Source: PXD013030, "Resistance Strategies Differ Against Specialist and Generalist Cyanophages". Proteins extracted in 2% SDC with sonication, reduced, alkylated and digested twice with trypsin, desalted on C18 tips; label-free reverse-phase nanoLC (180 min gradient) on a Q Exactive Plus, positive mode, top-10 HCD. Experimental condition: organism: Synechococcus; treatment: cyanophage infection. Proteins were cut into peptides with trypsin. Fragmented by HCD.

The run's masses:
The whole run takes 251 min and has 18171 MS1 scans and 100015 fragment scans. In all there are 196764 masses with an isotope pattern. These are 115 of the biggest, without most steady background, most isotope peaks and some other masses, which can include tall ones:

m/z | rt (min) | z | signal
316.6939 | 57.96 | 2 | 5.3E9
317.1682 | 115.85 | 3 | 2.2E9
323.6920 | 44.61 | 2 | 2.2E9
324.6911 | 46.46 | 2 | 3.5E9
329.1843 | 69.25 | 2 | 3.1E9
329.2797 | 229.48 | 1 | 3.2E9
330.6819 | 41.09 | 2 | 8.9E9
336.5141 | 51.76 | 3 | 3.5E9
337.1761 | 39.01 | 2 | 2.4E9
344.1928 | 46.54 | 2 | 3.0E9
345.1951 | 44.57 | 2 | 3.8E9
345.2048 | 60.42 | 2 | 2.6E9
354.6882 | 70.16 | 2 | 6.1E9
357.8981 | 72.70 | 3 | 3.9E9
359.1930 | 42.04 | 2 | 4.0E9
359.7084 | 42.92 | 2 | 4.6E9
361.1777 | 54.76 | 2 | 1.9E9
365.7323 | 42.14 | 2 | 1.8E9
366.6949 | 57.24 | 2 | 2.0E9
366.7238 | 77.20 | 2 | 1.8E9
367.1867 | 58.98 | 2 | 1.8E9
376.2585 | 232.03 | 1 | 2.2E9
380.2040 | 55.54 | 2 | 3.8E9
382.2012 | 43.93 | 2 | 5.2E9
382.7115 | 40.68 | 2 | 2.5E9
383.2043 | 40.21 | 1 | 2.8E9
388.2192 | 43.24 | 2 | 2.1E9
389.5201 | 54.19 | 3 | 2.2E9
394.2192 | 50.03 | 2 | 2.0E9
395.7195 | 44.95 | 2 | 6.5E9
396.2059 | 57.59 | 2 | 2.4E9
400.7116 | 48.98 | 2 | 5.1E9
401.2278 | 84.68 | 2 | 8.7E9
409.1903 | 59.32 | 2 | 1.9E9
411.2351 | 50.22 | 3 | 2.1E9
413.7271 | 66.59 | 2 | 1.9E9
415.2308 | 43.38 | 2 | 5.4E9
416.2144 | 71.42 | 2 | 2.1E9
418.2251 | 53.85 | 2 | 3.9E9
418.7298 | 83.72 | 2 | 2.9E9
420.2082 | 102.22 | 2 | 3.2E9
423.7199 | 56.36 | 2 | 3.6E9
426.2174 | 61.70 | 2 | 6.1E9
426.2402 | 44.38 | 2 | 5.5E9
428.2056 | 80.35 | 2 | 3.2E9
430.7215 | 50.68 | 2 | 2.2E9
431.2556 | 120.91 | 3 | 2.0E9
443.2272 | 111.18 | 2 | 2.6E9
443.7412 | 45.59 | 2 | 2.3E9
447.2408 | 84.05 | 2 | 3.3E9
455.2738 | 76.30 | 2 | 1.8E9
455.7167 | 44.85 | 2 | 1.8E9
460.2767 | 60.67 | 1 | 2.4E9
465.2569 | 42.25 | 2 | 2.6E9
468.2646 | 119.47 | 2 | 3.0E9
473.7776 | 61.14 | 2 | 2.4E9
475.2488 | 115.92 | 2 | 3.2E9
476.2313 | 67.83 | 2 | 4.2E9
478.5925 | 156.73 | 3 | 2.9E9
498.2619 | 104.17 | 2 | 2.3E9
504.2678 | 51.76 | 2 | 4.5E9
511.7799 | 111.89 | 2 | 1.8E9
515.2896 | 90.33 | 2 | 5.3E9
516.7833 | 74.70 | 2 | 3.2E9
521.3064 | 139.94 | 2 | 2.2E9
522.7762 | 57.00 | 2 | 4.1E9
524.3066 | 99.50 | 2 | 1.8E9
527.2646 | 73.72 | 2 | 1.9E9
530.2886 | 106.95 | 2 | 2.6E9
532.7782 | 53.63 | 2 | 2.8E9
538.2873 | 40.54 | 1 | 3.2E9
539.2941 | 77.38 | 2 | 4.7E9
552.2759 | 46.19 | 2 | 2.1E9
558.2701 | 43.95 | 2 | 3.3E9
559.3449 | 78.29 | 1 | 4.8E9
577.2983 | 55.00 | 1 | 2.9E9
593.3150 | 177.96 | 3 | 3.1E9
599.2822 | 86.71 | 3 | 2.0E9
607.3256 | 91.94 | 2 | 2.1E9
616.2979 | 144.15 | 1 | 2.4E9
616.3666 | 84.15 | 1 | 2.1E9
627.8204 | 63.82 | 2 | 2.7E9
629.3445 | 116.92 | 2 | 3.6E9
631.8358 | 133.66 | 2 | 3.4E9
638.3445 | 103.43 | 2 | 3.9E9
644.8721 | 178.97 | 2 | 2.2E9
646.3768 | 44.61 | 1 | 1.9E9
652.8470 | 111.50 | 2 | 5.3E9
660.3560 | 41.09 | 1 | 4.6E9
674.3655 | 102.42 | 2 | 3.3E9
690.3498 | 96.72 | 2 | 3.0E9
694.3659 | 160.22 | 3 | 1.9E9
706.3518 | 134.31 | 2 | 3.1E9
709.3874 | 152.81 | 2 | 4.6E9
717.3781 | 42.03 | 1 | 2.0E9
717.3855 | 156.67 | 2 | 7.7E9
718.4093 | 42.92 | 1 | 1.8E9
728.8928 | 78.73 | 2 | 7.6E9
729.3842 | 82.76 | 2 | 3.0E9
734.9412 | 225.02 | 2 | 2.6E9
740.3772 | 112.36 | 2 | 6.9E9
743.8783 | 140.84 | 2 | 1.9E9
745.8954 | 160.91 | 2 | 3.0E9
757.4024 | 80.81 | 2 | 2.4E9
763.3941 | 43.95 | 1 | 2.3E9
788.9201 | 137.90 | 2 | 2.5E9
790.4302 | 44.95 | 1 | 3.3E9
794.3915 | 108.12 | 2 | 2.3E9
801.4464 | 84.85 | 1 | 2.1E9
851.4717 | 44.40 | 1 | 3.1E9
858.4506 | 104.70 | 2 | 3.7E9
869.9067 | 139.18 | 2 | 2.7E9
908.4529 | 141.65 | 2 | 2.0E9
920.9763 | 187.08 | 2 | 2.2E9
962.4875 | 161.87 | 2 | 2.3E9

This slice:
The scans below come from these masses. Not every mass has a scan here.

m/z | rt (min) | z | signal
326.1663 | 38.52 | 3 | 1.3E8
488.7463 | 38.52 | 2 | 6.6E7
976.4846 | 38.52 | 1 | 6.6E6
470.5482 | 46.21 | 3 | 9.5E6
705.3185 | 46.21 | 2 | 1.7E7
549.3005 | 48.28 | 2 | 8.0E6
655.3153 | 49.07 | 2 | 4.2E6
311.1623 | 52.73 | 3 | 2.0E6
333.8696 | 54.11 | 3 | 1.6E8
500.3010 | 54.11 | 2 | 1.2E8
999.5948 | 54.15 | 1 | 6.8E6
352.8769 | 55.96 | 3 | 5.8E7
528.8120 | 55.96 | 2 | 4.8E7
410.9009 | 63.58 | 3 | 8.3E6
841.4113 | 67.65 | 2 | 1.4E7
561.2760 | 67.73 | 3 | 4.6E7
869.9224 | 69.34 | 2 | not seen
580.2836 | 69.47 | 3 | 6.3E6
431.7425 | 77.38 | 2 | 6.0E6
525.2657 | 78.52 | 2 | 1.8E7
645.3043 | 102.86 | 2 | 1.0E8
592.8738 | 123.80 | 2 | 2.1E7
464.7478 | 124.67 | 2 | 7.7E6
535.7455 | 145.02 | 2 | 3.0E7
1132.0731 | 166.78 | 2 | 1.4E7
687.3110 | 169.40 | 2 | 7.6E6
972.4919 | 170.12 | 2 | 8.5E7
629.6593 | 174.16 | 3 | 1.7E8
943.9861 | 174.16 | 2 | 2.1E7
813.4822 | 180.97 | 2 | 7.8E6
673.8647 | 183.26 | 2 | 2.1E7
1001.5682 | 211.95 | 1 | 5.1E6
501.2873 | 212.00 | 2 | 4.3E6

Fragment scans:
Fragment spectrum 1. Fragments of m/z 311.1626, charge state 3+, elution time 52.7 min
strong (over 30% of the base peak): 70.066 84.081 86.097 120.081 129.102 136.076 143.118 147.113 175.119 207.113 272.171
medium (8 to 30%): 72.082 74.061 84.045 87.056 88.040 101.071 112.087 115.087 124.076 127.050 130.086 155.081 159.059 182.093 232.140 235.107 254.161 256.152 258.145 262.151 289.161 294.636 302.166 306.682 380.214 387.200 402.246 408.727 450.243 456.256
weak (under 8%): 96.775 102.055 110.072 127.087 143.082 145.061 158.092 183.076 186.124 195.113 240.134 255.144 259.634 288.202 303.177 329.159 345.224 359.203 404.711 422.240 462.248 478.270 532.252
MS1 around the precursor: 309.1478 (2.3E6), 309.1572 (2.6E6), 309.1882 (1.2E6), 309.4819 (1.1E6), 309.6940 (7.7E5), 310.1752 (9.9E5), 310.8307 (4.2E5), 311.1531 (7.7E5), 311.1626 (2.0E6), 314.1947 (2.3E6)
Marked peaks: 175.119 [y1]; 272.171 [y2]; 359.203 [y3]; 456.256 [y4]; 306.682 [y5^2]; 380.214 [y6^2]; 408.727 [y7^2]; 158.092 [y1-NH3]; 254.161 [y2-H2O]; 255.144 [y2-NH3]; 88.040 [a1]; 145.061 [a2]; 70.066 [P immonium]; 112.087 [R-NH3 immonium]; 120.081 [F immonium]
Best candidate: DGFRPSPR (confidence 0.99)

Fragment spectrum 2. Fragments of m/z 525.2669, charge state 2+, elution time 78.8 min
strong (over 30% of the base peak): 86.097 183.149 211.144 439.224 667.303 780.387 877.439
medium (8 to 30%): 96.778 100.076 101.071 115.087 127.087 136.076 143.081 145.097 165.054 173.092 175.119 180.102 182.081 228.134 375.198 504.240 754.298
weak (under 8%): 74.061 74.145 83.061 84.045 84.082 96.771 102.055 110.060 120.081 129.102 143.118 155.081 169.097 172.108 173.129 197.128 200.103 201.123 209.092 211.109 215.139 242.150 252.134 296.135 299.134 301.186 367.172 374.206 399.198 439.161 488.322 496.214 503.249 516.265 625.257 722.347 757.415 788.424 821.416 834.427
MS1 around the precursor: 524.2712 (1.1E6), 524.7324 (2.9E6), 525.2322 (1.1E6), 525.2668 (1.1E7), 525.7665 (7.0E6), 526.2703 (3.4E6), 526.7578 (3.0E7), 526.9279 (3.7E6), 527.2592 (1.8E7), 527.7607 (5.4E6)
Marked peaks: 175.119 [y1]; 375.198 [y3]; 504.240 [y4]; 667.303 [y5]; 780.387 [y6]; 877.439 [y7]; 439.224 [y7^2]; 173.092 [b2]; 155.081 [b2-H2O]; 252.134 [b3-H2O]; 145.097 [a2]; 242.150 [a3]; 516.265 [prec-H2O^2]; 183.149 [internal PL-CO]; 211.144 [internal PL]; 374.206 [internal PLY]; 503.249 [internal PLYE]; 74.061 [T immonium]; 84.045 [E-H2O immonium]; 86.097 [L/I immonium]; 102.055 [E immonium]; 136.076 [Y immonium]
Best candidate: ATPLYEAER (confidence 0.99)

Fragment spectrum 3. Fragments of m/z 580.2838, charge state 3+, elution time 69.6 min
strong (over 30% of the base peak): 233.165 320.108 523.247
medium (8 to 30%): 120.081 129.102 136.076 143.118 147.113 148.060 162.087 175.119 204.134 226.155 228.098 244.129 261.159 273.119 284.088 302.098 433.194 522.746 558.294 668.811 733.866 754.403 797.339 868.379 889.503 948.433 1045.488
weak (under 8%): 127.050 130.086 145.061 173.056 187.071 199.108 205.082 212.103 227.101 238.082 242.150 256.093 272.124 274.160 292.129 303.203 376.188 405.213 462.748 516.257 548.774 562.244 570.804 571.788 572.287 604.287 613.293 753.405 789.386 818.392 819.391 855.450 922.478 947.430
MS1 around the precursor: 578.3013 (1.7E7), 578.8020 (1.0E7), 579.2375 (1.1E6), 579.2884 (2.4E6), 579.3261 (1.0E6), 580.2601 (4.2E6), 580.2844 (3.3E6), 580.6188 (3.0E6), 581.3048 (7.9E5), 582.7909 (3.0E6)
Marked peaks: 147.113 [y1]; 204.134 [y2]; 303.203 [y3]; 462.748 [y8^2]; 548.774 [y10^2]; 613.293 [y11^2]; 733.866 [y13^2]; 145.061 [b1]; 273.119 [b2]; 129.102 [y1-H2O]; 130.086 [y1-NH3]; 604.287 [y11-H2O^2]; 668.811 [y12-NH3^2]; 789.386 [y14-NH3^2]; 256.093 [b2-NH3]; 797.339 [b7-H2O]
Best candidate: [+57.0215]-SQLQEGDNHQELVGK (confidence 0.80)

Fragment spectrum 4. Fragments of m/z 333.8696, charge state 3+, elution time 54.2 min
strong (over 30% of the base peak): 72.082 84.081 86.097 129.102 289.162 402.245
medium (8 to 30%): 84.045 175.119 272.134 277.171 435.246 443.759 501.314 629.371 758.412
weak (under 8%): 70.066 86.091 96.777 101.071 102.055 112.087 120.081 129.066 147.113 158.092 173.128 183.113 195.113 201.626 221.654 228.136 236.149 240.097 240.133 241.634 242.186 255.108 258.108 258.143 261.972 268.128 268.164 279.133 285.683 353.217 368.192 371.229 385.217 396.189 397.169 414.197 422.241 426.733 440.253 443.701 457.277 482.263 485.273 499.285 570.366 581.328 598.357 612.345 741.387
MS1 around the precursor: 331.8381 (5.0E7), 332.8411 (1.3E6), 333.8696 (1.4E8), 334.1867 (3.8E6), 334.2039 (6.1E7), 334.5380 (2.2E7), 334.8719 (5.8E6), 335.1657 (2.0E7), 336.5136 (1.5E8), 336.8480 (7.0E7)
Marked peaks: 175.119 [y1]; 289.162 [y2]; 402.245 [y3]; 201.626 [y3^2]; 501.314 [y4]; 629.371 [y5]; 758.412 [y6]; 443.759 [y7^2]; 242.186 [b2]; 371.229 [b3]; 499.285 [b4]; 598.357 [b5]; 158.092 [y1-NH3]; 272.134 [y2-NH3]; 385.217 [y3-NH3]; 612.345 [y5-NH3]; 741.387 [y6-NH3]; 435.246 [y7-NH3^2]; 353.217 [b3-H2O]; 482.263 [b4-NH3]; 241.634 [b4-NH3^2]; 581.328 [b5-NH3]; 228.136 [internal QV]; 240.097 [internal EQ-H2O]; 240.133 [internal KE-H2O]; 258.108 [internal EQ]; 258.143 [internal KE]; 485.273 [internal KEQV]; 72.082 [V immonium]; 84.045 [E-H2O immonium]; 84.081 [K-NH3 immonium]; 86.097 [L/I immonium]; 101.071 [Q immonium]; 102.055 [E immonium]; 112.087 [R-NH3 immonium]
Best candidate: IKEQVLNR (confidence 0.99)

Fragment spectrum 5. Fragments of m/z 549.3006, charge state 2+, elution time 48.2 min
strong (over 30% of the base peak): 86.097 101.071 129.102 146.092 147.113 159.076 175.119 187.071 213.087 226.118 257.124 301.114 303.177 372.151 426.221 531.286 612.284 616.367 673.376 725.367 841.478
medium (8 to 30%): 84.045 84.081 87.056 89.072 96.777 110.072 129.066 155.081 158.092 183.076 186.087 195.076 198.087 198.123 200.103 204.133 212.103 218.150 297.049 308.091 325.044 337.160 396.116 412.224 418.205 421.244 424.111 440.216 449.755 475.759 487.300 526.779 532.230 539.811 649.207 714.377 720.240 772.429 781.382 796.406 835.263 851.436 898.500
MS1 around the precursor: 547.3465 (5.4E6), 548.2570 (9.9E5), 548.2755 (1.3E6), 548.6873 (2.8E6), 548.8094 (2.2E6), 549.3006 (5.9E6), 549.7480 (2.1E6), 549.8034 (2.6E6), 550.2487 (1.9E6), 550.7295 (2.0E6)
Marked peaks: 147.113 [y1]; 218.150 [y2]; 616.367 [y6]; 841.478 [y8]; 421.244 [y8^2]; 129.066 [b1]; 257.124 [b2]; 781.382 [b7]; 129.102 [y1-H2O]; 101.071 [a1]; 84.045 [Q-NH3 immonium]; 84.081 [K-NH3 immonium]
Best candidate: [+57.0215]-AQPQPTTVAK (confidence 0.80)

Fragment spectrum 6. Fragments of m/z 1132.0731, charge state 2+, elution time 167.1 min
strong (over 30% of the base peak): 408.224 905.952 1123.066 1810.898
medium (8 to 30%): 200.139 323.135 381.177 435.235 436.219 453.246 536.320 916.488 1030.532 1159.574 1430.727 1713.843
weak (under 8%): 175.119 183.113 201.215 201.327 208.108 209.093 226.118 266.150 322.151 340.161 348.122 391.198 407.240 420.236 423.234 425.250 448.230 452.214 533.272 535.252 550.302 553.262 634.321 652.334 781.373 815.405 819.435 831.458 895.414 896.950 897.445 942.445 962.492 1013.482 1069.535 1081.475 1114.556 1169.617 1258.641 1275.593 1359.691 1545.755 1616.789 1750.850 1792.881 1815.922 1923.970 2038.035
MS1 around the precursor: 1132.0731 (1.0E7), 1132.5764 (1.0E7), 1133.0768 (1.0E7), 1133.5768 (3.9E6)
Marked peaks: 175.119 [y1]; 423.234 [y3]; 536.320 [y4]; 819.435 [y7]; 916.488 [y8]; 1030.532 [y9]; 1159.574 [y10]; 1258.641 [y11]; 1359.691 [y12]; 1430.727 [y13]; 1545.755 [y14]; 1616.789 [y15]; 1713.843 [y16]; 1810.898 [y17]; 905.952 [y17^2]; 1923.970 [y18]; 962.492 [y18^2]; 2038.035 [y19]; 226.118 [b2]; 340.161 [b3]; 453.246 [b4]; 550.302 [b5]; 634.321 [y5-NH3]; 1792.881 [y17-H2O]; 896.950 [y17-H2O^2]; 897.445 [y17-NH3^2]; 208.108 [b2-H2O]; 209.093 [b2-NH3]; 322.151 [b3-H2O]; 323.135 [b3-NH3]; 435.235 [b4-H2O]; 436.219 [b4-NH3]; 533.272 [b5-NH3]; 815.405 [b8-H2O]; 425.250 [a4]; 1123.066 [prec-H2O^2]; 266.150 [internal PPA]; 381.177 [internal PPAD]; 452.214 [internal PPADA]; 553.262 [internal PPADAT]
Best candidate: QPNIPPADATVENPPADLFTR (confidence 0.99)

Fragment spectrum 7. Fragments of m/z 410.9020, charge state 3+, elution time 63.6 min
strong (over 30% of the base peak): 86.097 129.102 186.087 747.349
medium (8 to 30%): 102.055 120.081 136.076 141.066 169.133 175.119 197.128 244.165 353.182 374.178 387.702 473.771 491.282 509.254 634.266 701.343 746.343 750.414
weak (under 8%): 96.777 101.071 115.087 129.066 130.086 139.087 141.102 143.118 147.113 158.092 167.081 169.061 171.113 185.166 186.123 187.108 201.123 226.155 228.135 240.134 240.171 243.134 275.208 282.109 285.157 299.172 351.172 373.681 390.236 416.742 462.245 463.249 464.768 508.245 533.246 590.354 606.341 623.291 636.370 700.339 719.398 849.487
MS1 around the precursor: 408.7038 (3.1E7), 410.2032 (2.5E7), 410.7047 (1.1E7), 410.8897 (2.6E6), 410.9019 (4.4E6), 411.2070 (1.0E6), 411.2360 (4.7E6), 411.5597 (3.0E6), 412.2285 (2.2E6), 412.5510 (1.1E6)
Marked peaks: 147.113 [y1]; 244.165 [y2]; 636.370 [y5]; 750.414 [y6]; 849.487 [y7]; 473.771 [y8^2]; 186.087 [b2]; 285.157 [b3]; 129.102 [y1-H2O]; 130.086 [y1-NH3]; 226.155 [y2-H2O]; 464.768 [y8-H2O^2]; 169.061 [b2-NH3]; 158.092 [a2]; 136.076 [Y immonium]
Best candidate: ANVPVNTYKPK (confidence 0.99)

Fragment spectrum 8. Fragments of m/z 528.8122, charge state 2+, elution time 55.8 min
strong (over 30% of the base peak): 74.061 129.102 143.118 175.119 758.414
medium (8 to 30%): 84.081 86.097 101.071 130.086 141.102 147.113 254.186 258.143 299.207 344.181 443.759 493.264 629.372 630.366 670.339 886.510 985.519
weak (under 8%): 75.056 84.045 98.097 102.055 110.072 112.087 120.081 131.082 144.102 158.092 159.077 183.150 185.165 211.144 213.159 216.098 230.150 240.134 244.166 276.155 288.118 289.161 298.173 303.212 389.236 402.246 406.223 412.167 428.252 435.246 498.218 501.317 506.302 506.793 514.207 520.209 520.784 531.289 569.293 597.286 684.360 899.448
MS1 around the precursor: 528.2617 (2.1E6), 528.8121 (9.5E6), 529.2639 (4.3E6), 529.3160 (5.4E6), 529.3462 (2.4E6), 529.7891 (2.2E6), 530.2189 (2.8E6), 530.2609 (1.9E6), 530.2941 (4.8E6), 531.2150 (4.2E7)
Relative to scan 4, this peptide measures about 57.02 Da heavier. Shared peaks include that scan's y1, y2, y3, y4, y5, y6 and y7^2. Shifted by that mass: scan 4's b2 to 299.207, b3 to 428.252.
Marked peaks: 175.119 [y1]; 289.161 [y2]; 402.246 [y3]; 501.317 [y4]; 629.372 [y5]; 758.414 [y6]; 886.510 [y7]; 443.759 [y7^2]; 299.207 [b2]; 428.252 [b3]; 158.092 [y1-NH3]; 435.246 [y7-NH3^2]; 143.118 [a1]; 185.165 [internal VL-CO]; 213.159 [internal VL]; 230.150 [internal KE-CO]; 240.134 [internal KE-H2O]; 258.143 [internal KE]; 84.045 [E-H2O immonium]; 84.081 [K-NH3 immonium]; 86.097 [L/I immonium]; 101.071 [Q immonium]; 102.055 [E immonium]; 112.087 [R-NH3 immonium]
Best candidate: [+57.0215]-IKEQVLNR (confidence 0.85)

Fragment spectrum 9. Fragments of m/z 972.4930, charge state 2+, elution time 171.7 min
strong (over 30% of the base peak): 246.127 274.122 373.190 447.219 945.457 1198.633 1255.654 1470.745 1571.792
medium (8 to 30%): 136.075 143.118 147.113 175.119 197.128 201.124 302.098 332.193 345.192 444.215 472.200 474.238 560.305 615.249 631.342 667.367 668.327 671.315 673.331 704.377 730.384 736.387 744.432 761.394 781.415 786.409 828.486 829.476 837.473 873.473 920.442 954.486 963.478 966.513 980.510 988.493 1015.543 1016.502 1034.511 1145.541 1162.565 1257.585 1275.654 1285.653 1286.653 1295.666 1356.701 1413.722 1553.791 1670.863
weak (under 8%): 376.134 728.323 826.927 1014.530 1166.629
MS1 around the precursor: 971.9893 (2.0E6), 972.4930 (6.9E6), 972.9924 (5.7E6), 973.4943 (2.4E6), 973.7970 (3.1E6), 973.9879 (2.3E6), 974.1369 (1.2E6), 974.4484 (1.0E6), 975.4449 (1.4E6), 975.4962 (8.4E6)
Marked peaks: 175.119 [y1]; 667.367 [y5]; 837.473 [y7]; 1166.629 [y10]; 1295.666 [y11]; 197.128 [b2-H2O]; 963.478 [prec-H2O^2]; 136.075 [Y immonium]
Best candidate: LTGDYVEDTIAVAH[+57.0215]NLR (confidence 0.35)

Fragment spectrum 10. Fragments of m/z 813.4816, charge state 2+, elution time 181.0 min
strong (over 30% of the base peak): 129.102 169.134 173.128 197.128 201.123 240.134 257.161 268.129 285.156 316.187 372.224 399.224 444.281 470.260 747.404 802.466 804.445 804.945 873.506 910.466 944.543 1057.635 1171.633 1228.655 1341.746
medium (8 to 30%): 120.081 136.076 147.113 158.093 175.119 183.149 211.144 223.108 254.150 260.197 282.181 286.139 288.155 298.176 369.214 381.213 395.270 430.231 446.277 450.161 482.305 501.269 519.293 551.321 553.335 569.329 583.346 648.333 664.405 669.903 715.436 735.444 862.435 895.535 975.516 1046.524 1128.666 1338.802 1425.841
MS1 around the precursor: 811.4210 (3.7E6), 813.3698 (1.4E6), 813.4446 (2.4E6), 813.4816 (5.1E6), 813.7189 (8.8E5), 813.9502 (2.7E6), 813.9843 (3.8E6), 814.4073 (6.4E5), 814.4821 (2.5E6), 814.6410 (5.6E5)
Marked peaks: 316.187 [y3]; 444.281 [y4]; 715.436 [y7]; 802.466 [y8]; 873.506 [y9]; 944.543 [y10]; 1057.635 [y11]; 1128.666 [y12]; 1338.802 [y14]; 669.903 [y14^2]; 1425.841 [y15]; 201.123 [b2]; 288.155 [b3]; 569.329 [b6]; 298.176 [y3-H2O]; 551.321 [b6-H2O]; 664.405 [b7-H2O]; 735.444 [b8-H2O]; 173.128 [a2]; 282.181 [internal PLA]; 369.214 [internal SPLA]
Best candidate: TVSPLALAASSAIKPVT (confidence 0.99)

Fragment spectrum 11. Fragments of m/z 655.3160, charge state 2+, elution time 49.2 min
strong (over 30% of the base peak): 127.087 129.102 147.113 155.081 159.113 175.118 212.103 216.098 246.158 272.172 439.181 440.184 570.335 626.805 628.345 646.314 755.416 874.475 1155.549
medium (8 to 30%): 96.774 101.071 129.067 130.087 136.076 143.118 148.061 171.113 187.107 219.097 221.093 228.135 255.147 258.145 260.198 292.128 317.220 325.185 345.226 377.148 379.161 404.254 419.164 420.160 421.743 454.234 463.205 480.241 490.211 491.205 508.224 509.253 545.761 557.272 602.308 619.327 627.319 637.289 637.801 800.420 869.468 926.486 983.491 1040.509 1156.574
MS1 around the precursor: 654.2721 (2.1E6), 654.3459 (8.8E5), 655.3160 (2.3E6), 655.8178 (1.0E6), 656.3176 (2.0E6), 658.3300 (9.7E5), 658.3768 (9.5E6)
Marked peaks: 175.118 [y1]; 246.158 [y2]; 345.226 [y3]; 570.335 [y5]; 755.416 [y7]; 869.468 [y8]; 926.486 [y9]; 983.491 [y10]; 1040.509 [y11]; 1155.549 [y12]; 626.805 [y13^2]; 155.081 [b2]; 127.087 [a2]; 646.314 [prec-H2O^2]; 325.185 [internal PQV]; 101.071 [Q immonium]
Best candidate: GPN[+0.9840]GGGNGQPQVAR (confidence 0.99)

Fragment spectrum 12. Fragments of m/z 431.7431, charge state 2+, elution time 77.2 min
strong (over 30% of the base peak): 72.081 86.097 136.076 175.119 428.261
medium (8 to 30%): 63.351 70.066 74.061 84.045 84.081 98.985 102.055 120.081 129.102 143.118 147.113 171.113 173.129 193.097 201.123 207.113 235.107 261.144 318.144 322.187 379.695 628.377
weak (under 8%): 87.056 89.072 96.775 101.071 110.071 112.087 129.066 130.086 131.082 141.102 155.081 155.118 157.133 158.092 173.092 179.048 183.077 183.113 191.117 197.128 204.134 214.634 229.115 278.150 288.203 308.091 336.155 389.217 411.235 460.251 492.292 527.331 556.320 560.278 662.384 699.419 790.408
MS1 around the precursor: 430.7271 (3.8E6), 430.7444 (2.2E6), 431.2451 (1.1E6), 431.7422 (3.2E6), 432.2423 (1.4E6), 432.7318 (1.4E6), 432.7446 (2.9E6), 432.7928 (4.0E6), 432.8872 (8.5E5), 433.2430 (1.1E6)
Marked peaks: 175.119 [y1]; 428.261 [y4]; 214.634 [y4^2]; 527.331 [y5]; 628.377 [y6]; 699.419 [y7]; 235.107 [b2]; 336.155 [b3]; 158.092 [y1-NH3]; 411.235 [y4-NH3]; 318.144 [b3-H2O]; 207.113 [a2]; 70.066 [P immonium]; 72.081 [V immonium]; 74.061 [T immonium]; 112.087 [R-NH3 immonium]; 136.076 [Y immonium]
Best candidate: YATVPGVR (confidence 0.99)

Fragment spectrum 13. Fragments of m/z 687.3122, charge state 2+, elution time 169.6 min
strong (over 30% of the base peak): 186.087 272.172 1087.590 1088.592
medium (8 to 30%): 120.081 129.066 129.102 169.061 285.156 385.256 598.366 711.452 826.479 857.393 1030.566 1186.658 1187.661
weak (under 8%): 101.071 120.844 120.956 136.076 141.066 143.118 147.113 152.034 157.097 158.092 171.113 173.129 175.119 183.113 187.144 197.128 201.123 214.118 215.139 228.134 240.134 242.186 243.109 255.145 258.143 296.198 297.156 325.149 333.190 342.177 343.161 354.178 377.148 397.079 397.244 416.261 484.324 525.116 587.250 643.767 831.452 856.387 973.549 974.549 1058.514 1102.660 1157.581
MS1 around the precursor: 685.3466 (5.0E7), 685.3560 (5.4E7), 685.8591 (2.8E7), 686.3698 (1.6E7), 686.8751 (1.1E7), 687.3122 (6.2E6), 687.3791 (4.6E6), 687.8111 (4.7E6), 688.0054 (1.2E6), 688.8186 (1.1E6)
Marked peaks: 147.113 [y1]; 171.113 [b2]; 228.134 [b3]; 343.161 [b4]; 525.116 [b5]; 129.102 [y1-H2O]; 258.143 [y2-H2O]; 325.149 [b4-H2O]; 143.118 [a2]; 120.081 [F immonium]
Best candidate: LGGDEFVLLTEK with an iron(III) ion in place of three protons (+52.911 Da); the site is not settled (confidence 0.40)

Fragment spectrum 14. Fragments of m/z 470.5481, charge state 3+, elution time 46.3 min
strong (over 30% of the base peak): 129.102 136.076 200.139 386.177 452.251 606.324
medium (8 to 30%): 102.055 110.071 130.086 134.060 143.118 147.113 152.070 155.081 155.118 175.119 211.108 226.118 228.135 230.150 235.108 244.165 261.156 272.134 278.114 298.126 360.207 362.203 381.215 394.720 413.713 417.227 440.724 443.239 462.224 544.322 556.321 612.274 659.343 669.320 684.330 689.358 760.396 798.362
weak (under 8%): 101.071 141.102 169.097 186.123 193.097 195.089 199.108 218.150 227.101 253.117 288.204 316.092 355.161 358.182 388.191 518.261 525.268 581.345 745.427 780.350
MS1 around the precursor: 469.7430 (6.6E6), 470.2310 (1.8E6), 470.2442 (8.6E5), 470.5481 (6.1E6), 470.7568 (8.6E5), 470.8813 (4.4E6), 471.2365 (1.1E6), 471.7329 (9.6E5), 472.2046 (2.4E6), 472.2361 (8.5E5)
Marked peaks: 147.113 [y1]; 261.156 [y2]; 362.203 [y3]; 525.268 [y4]; 669.320 [y6]; 798.362 [y7]; 272.134 [b2]; 386.177 [b3]; 612.274 [b5]; 129.102 [y1-H2O]; 130.086 [y1-NH3]; 780.350 [y7-H2O]; 298.126 [b5-NH3^2]; 358.182 [a3]; 102.055 [E immonium]; 136.076 [Y immonium]
Best candidate: RDNPEEGSYTNK (confidence 0.99)

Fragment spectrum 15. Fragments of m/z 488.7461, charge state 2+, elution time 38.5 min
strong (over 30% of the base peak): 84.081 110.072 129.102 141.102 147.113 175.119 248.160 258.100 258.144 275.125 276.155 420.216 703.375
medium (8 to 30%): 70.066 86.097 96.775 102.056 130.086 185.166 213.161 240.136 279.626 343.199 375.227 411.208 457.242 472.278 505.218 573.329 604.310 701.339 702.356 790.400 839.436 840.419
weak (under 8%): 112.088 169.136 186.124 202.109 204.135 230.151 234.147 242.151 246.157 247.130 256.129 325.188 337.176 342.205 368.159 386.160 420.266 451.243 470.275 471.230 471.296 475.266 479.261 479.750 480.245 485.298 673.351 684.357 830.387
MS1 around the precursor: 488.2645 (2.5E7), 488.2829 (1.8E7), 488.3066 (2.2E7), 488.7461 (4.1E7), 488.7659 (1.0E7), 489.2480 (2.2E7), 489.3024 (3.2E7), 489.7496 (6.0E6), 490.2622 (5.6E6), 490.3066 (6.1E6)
Marked peaks: 147.113 [y1]; 276.155 [y2]; 375.227 [y3]; 472.278 [y4]; 573.329 [y5]; 702.356 [y6]; 839.436 [y7]; 420.216 [y7^2]; 275.125 [b2]; 505.218 [b4]; 701.339 [b6]; 830.387 [b7]; 129.102 [y1-H2O]; 130.086 [y1-NH3]; 258.144 [y2-H2O]; 684.357 [y6-H2O]; 411.208 [y7-H2O^2]; 386.160 [b3-H2O]; 247.130 [a2]; 479.750 [prec-H2O^2]; 368.159 [internal HET]; 70.066 [P immonium]; 84.081 [K-NH3 immonium]; 102.056 [E immonium]; 110.072 [H immonium]
Best candidate: HHETPVEK (confidence 0.99)

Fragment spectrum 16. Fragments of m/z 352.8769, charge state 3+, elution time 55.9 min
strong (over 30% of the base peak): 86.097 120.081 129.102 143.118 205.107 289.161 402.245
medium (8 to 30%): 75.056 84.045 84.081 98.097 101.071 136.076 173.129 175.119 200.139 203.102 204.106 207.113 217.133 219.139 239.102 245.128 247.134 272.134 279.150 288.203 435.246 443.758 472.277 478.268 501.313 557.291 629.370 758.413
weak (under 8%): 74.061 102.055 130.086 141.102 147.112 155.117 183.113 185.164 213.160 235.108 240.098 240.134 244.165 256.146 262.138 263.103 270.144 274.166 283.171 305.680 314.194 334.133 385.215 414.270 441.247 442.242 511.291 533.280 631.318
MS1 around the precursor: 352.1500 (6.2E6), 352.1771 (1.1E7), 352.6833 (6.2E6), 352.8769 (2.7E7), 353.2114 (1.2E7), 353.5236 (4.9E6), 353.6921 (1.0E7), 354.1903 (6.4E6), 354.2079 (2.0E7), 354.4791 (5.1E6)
The same neutral mass as scan 8, in a different charge state and at about the same time. Recurring here: that scan's y1, y2, y3, y4, y5, y6 and y7^2.
Marked peaks: 175.119 [y1]; 289.161 [y2]; 402.245 [y3]; 501.313 [y4]; 629.370 [y5]; 758.413 [y6]; 443.758 [y7^2]; 272.134 [y2-NH3]; 385.215 [y3-NH3]; 435.246 [y7-NH3^2]; 141.102 [b2-H2O^2]; 270.144 [b4-NH3^2]; 143.118 [a1]; 84.045 [E-H2O immonium]; 84.081 [K-NH3 immonium]; 86.097 [L/I immonium]; 101.071 [Q immonium]; 102.055 [E immonium]
Best candidate: [+57.0215]-IKEQVLNR (confidence 0.70)

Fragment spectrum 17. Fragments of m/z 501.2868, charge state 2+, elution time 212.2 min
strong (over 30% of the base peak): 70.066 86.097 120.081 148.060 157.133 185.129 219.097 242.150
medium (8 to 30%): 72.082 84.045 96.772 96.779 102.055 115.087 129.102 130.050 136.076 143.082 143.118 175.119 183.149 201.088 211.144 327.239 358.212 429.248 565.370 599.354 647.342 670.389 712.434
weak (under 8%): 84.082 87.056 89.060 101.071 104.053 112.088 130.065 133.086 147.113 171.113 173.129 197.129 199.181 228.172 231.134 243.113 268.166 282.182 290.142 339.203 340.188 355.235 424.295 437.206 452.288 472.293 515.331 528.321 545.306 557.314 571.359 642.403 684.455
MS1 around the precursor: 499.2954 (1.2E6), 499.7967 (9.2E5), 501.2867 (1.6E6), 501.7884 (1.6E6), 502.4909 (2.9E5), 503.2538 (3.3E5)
Marked peaks: 148.060 [y1]; 219.097 [y2]; 437.206 [y4]; 647.342 [y6]; 185.129 [b2]; 242.150 [b3]; 355.235 [b4]; 452.288 [b5]; 565.370 [b6]; 712.434 [b7]; 130.050 [y1-H2O]; 201.088 [y2-H2O]; 157.133 [a2]; 327.239 [a4]; 424.295 [a5]; 115.087 [internal AA-CO]; 143.082 [internal AA]; 143.118 [internal IG-CO]; 171.113 [internal IG]; 183.149 [internal LP-CO]; 211.144 [internal LP]; 268.166 [internal GLP]; 358.212 [internal PLF]; 429.248 [internal PLFA]; 70.066 [P immonium]; 84.045 [E-H2O immonium]; 86.097 [L/I immonium]; 102.055 [E immonium]; 120.081 [F immonium]
Best candidate: AIGLPLFAAE (confidence 0.99)

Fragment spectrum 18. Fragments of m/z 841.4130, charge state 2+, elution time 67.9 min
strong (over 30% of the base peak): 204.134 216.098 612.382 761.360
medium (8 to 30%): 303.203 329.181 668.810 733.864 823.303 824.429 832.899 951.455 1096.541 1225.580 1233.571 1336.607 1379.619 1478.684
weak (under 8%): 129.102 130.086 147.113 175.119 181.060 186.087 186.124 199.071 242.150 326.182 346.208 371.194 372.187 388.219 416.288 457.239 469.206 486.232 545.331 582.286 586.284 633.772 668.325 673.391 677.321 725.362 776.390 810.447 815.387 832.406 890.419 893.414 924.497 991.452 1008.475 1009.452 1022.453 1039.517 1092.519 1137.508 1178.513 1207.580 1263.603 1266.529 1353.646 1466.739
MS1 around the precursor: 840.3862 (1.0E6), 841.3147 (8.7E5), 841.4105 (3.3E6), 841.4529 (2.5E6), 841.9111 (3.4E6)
Marked peaks: 147.113 [y1]; 204.134 [y2]; 303.203 [y3]; 416.288 [y4]; 545.331 [y5]; 673.391 [y6]; 810.447 [y7]; 924.497 [y8]; 1039.517 [y9]; 1096.541 [y10]; 1225.580 [y11]; 1353.646 [y12]; 677.321 [y12^2]; 1466.739 [y13]; 733.864 [y13^2]; 216.098 [b2]; 329.181 [b3]; 457.239 [b4]; 586.284 [b5]; 1266.529 [b11]; 633.772 [b11^2]; 1379.619 [b12]; 1478.684 [b13]; 129.102 [y1-H2O]; 130.086 [y1-NH3]; 186.124 [y2-H2O]; 1207.580 [y11-H2O]; 1336.607 [y12-NH3]; 668.325 [y12-H2O^2]; 668.810 [y12-NH3^2]; 725.362 [y13-NH3^2]; 199.071 [b2-NH3]; 832.406 [prec-H2O^2]; 832.899 [prec-NH3^2]; 242.150 [internal QL]; 371.194 [internal LQE]
Best candidate: SQLQEGDNHQELVGK (confidence 0.99)

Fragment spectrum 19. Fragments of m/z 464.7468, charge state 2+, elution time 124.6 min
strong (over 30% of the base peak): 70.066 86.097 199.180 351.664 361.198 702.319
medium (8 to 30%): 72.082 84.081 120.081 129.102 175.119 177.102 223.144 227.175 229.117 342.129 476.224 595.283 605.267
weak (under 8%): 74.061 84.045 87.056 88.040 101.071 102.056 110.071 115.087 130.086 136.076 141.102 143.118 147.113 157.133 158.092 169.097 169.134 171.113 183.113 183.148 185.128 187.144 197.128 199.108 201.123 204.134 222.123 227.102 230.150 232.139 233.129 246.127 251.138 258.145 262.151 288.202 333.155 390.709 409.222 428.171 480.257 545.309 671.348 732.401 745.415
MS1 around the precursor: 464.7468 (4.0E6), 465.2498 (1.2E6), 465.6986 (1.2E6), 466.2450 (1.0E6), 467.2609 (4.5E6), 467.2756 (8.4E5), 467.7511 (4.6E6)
Marked peaks: 175.119 [y1]; 361.198 [y2]; 476.224 [y3]; 605.267 [y4]; 702.319 [y5]; 351.664 [y5^2]; 227.175 [b2]; 158.092 [y1-NH3]; 199.180 [a2]; 199.108 [internal PE-CO]; 227.102 [internal PE]; 342.129 [internal PED]; 70.066 [P immonium]; 84.045 [E-H2O immonium]; 86.097 [L/I immonium]; 88.040 [D immonium]; 102.056 [E immonium]
Best candidate: LLPEDWR (confidence 0.85)

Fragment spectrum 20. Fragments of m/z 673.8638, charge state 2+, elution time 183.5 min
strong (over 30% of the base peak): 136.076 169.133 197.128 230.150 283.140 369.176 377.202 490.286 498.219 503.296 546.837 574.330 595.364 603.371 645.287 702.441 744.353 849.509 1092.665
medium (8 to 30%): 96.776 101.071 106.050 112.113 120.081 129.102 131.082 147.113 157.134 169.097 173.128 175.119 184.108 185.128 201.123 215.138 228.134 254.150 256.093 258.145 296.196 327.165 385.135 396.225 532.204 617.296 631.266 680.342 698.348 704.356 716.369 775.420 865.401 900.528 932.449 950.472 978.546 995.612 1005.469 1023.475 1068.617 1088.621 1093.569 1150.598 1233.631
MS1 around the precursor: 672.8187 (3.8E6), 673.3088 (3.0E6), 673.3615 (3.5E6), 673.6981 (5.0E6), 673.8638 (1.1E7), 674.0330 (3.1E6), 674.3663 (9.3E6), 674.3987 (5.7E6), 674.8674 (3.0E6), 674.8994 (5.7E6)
Marked peaks: 147.113 [y1]; 377.202 [y3]; 490.286 [y4]; 603.371 [y5]; 702.441 [y6]; 849.509 [y7]; 978.546 [y8]; 1093.569 [y9]; 1150.598 [y10]; 197.128 [b2]; 254.150 [b3]; 369.176 [b4]; 498.219 [b5]; 645.287 [b6]; 744.353 [b7]; 129.102 [y1-H2O]; 258.145 [y2-H2O]; 112.113 [a1]; 169.133 [a2]; 617.296 [a6]; 120.081 [F immonium]
Best candidate: [+26.0157]-LGGDEFVLLTEK (confidence 0.90)

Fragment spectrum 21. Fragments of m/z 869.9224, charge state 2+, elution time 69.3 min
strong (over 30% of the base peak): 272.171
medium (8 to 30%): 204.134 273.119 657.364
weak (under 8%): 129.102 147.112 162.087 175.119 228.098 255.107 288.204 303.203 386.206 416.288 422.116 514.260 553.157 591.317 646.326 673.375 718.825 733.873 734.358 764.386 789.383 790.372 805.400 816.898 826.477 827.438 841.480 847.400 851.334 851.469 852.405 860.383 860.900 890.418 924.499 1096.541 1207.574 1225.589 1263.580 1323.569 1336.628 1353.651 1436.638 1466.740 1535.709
Relative to scan 18, this peptide measures about 57.02 Da heavier. The peaks in common include that scan's y4, y6, y8, y10, y11, y12, y13 and y13^2. Moved by the same mass: scan 18's b2 to 273.119, b3 to 386.206, b4 to 514.260, b11 to 1323.569, b12 to 1436.638.
Marked peaks: 147.112 [y1]; 204.134 [y2]; 303.203 [y3]; 416.288 [y4]; 673.375 [y6]; 924.499 [y8]; 1096.541 [y10]; 1225.589 [y11]; 1353.651 [y12]; 1466.740 [y13]; 733.873 [y13^2]; 273.119 [b2]; 386.206 [b3]; 514.260 [b4]; 1323.569 [b11]; 1436.638 [b12]; 718.825 [b12^2]; 1535.709 [b13]; 129.102 [y1-H2O]; 1207.574 [y11-H2O]; 1336.628 [y12-NH3]; 789.383 [y14-NH3^2]; 255.107 [b2-H2O]; 860.900 [prec-H2O^2]
Best candidate: [+57.0215]-SQLQEGDNHQELVGK (confidence 0.70)

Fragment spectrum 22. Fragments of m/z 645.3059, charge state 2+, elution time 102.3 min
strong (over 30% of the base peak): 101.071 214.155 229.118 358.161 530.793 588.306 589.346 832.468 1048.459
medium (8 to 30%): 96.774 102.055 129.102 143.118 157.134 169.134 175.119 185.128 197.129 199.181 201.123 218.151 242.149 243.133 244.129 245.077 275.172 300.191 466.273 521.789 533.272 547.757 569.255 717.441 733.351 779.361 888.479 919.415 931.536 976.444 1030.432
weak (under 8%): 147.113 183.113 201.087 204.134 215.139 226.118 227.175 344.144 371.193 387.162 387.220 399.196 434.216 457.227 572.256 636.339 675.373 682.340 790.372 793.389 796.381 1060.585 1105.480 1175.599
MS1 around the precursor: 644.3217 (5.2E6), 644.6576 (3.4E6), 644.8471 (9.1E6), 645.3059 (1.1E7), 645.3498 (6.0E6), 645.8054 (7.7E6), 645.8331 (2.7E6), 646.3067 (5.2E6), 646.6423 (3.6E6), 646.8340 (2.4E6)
Marked peaks: 147.113 [y1]; 218.151 [y2]; 533.272 [y4]; 733.351 [y6]; 919.415 [y8]; 1048.459 [y9]; 242.149 [b2]; 371.193 [b3]; 129.102 [y1-H2O]; 201.123 [y2-NH3]; 101.071 [a1]; 214.155 [a2]; 102.055 [E immonium]
Best candidate: [+57.0215]-ALEGEAEWEAK (confidence 0.35)

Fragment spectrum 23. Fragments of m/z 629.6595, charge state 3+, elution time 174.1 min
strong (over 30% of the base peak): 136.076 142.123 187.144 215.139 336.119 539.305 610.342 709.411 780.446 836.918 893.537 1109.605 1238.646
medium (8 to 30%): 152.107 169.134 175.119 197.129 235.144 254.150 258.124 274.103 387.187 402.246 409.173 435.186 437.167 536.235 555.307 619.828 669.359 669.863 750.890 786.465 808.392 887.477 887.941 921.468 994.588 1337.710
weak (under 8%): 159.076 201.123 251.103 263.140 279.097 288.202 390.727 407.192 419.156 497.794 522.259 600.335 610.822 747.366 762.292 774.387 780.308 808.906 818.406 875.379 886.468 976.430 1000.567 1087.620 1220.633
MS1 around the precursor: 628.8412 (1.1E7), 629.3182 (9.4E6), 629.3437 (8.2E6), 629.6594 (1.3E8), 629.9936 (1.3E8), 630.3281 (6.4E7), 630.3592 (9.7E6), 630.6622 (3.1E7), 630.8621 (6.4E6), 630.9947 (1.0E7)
Marked peaks: 175.119 [y1]; 288.202 [y2]; 402.246 [y3]; 539.305 [y4]; 610.342 [y5]; 709.411 [y6]; 780.446 [y7]; 390.727 [y7^2]; 893.537 [y8]; 497.794 [y9^2]; 1109.605 [y10]; 555.307 [y10^2]; 1238.646 [y11]; 619.828 [y11^2]; 1337.710 [y12]; 669.359 [y12^2]; 750.890 [y13^2]; 836.918 [y15^2]; 215.139 [b2]; 387.187 [b4]; 1220.633 [y11-H2O]; 610.822 [y11-H2O^2]; 197.129 [b2-H2O]; 254.150 [b3-H2O]; 875.379 [b8-H2O]; 976.430 [b9-H2O]; 187.144 [a2]; 159.076 [internal TG]; 235.144 [internal YV-CO]; 251.103 [internal DY-CO]; 263.140 [internal YV]; 274.103 [internal TGD]; 279.097 [internal DY]; 336.119 [internal GDY]; 435.186 [internal GDYV]; 437.167 [internal TGDY]; 136.076 [Y immonium]; 669.863 [y12^2 M+1]
Best candidate: LTGDYVEDTIAVAHNLR (confidence 0.99)

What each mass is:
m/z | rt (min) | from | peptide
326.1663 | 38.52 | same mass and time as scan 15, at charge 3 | HHETPVEK
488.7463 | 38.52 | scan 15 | HHETPVEK
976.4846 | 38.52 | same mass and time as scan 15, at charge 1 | HHETPVEK
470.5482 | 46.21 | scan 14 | RDNPEEGSYTNK
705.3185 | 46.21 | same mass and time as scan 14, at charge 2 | RDNPEEGSYTNK
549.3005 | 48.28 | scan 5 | [+57.0215]-AQPQPTTVAK (uncertain)
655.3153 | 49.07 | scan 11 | GPN[+0.9840]GGGNGQPQVAR
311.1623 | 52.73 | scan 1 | DGFRPSPR
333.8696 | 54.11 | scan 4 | IKEQVLNR
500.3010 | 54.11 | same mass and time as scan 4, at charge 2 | IKEQVLNR
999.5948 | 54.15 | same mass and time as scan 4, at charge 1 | IKEQVLNR
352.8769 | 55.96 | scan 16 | [+57.0215]-IKEQVLNR (uncertain)
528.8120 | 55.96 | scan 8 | [+57.0215]-IKEQVLNR
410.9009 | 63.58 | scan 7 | ANVPVNTYKPK
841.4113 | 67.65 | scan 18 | SQLQEGDNHQELVGK
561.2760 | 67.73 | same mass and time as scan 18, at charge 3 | SQLQEGDNHQELVGK
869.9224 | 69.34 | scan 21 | [+57.0215]-SQLQEGDNHQELVGK (uncertain)
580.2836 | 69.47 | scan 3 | [+57.0215]-SQLQEGDNHQELVGK (uncertain)
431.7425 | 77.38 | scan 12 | YATVPGVR
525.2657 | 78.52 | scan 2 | ATPLYEAER
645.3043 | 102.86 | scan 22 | [+57.0215]-ALEGEAEWEAK (only a guess)
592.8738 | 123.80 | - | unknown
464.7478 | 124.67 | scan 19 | LLPEDWR
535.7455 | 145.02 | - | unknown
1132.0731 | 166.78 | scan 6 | QPNIPPADATVENPPADLFTR
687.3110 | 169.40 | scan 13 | LGGDEFVLLTEK plus an iron(III) ion in place of three protons (+52.911 Da), site not determined (only a guess)
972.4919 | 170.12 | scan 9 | LTGDYVEDTIAVAH[+57.0215]NLR (only a guess)
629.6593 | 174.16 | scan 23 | LTGDYVEDTIAVAHNLR
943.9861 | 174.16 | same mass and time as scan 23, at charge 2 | LTGDYVEDTIAVAHNLR
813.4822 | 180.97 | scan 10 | TVSPLALAASSAIKPVT
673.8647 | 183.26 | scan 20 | [+26.0157]-LGGDEFVLLTEK
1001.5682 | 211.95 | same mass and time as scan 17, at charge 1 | AIGLPLFAAE
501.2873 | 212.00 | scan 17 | AIGLPLFAAE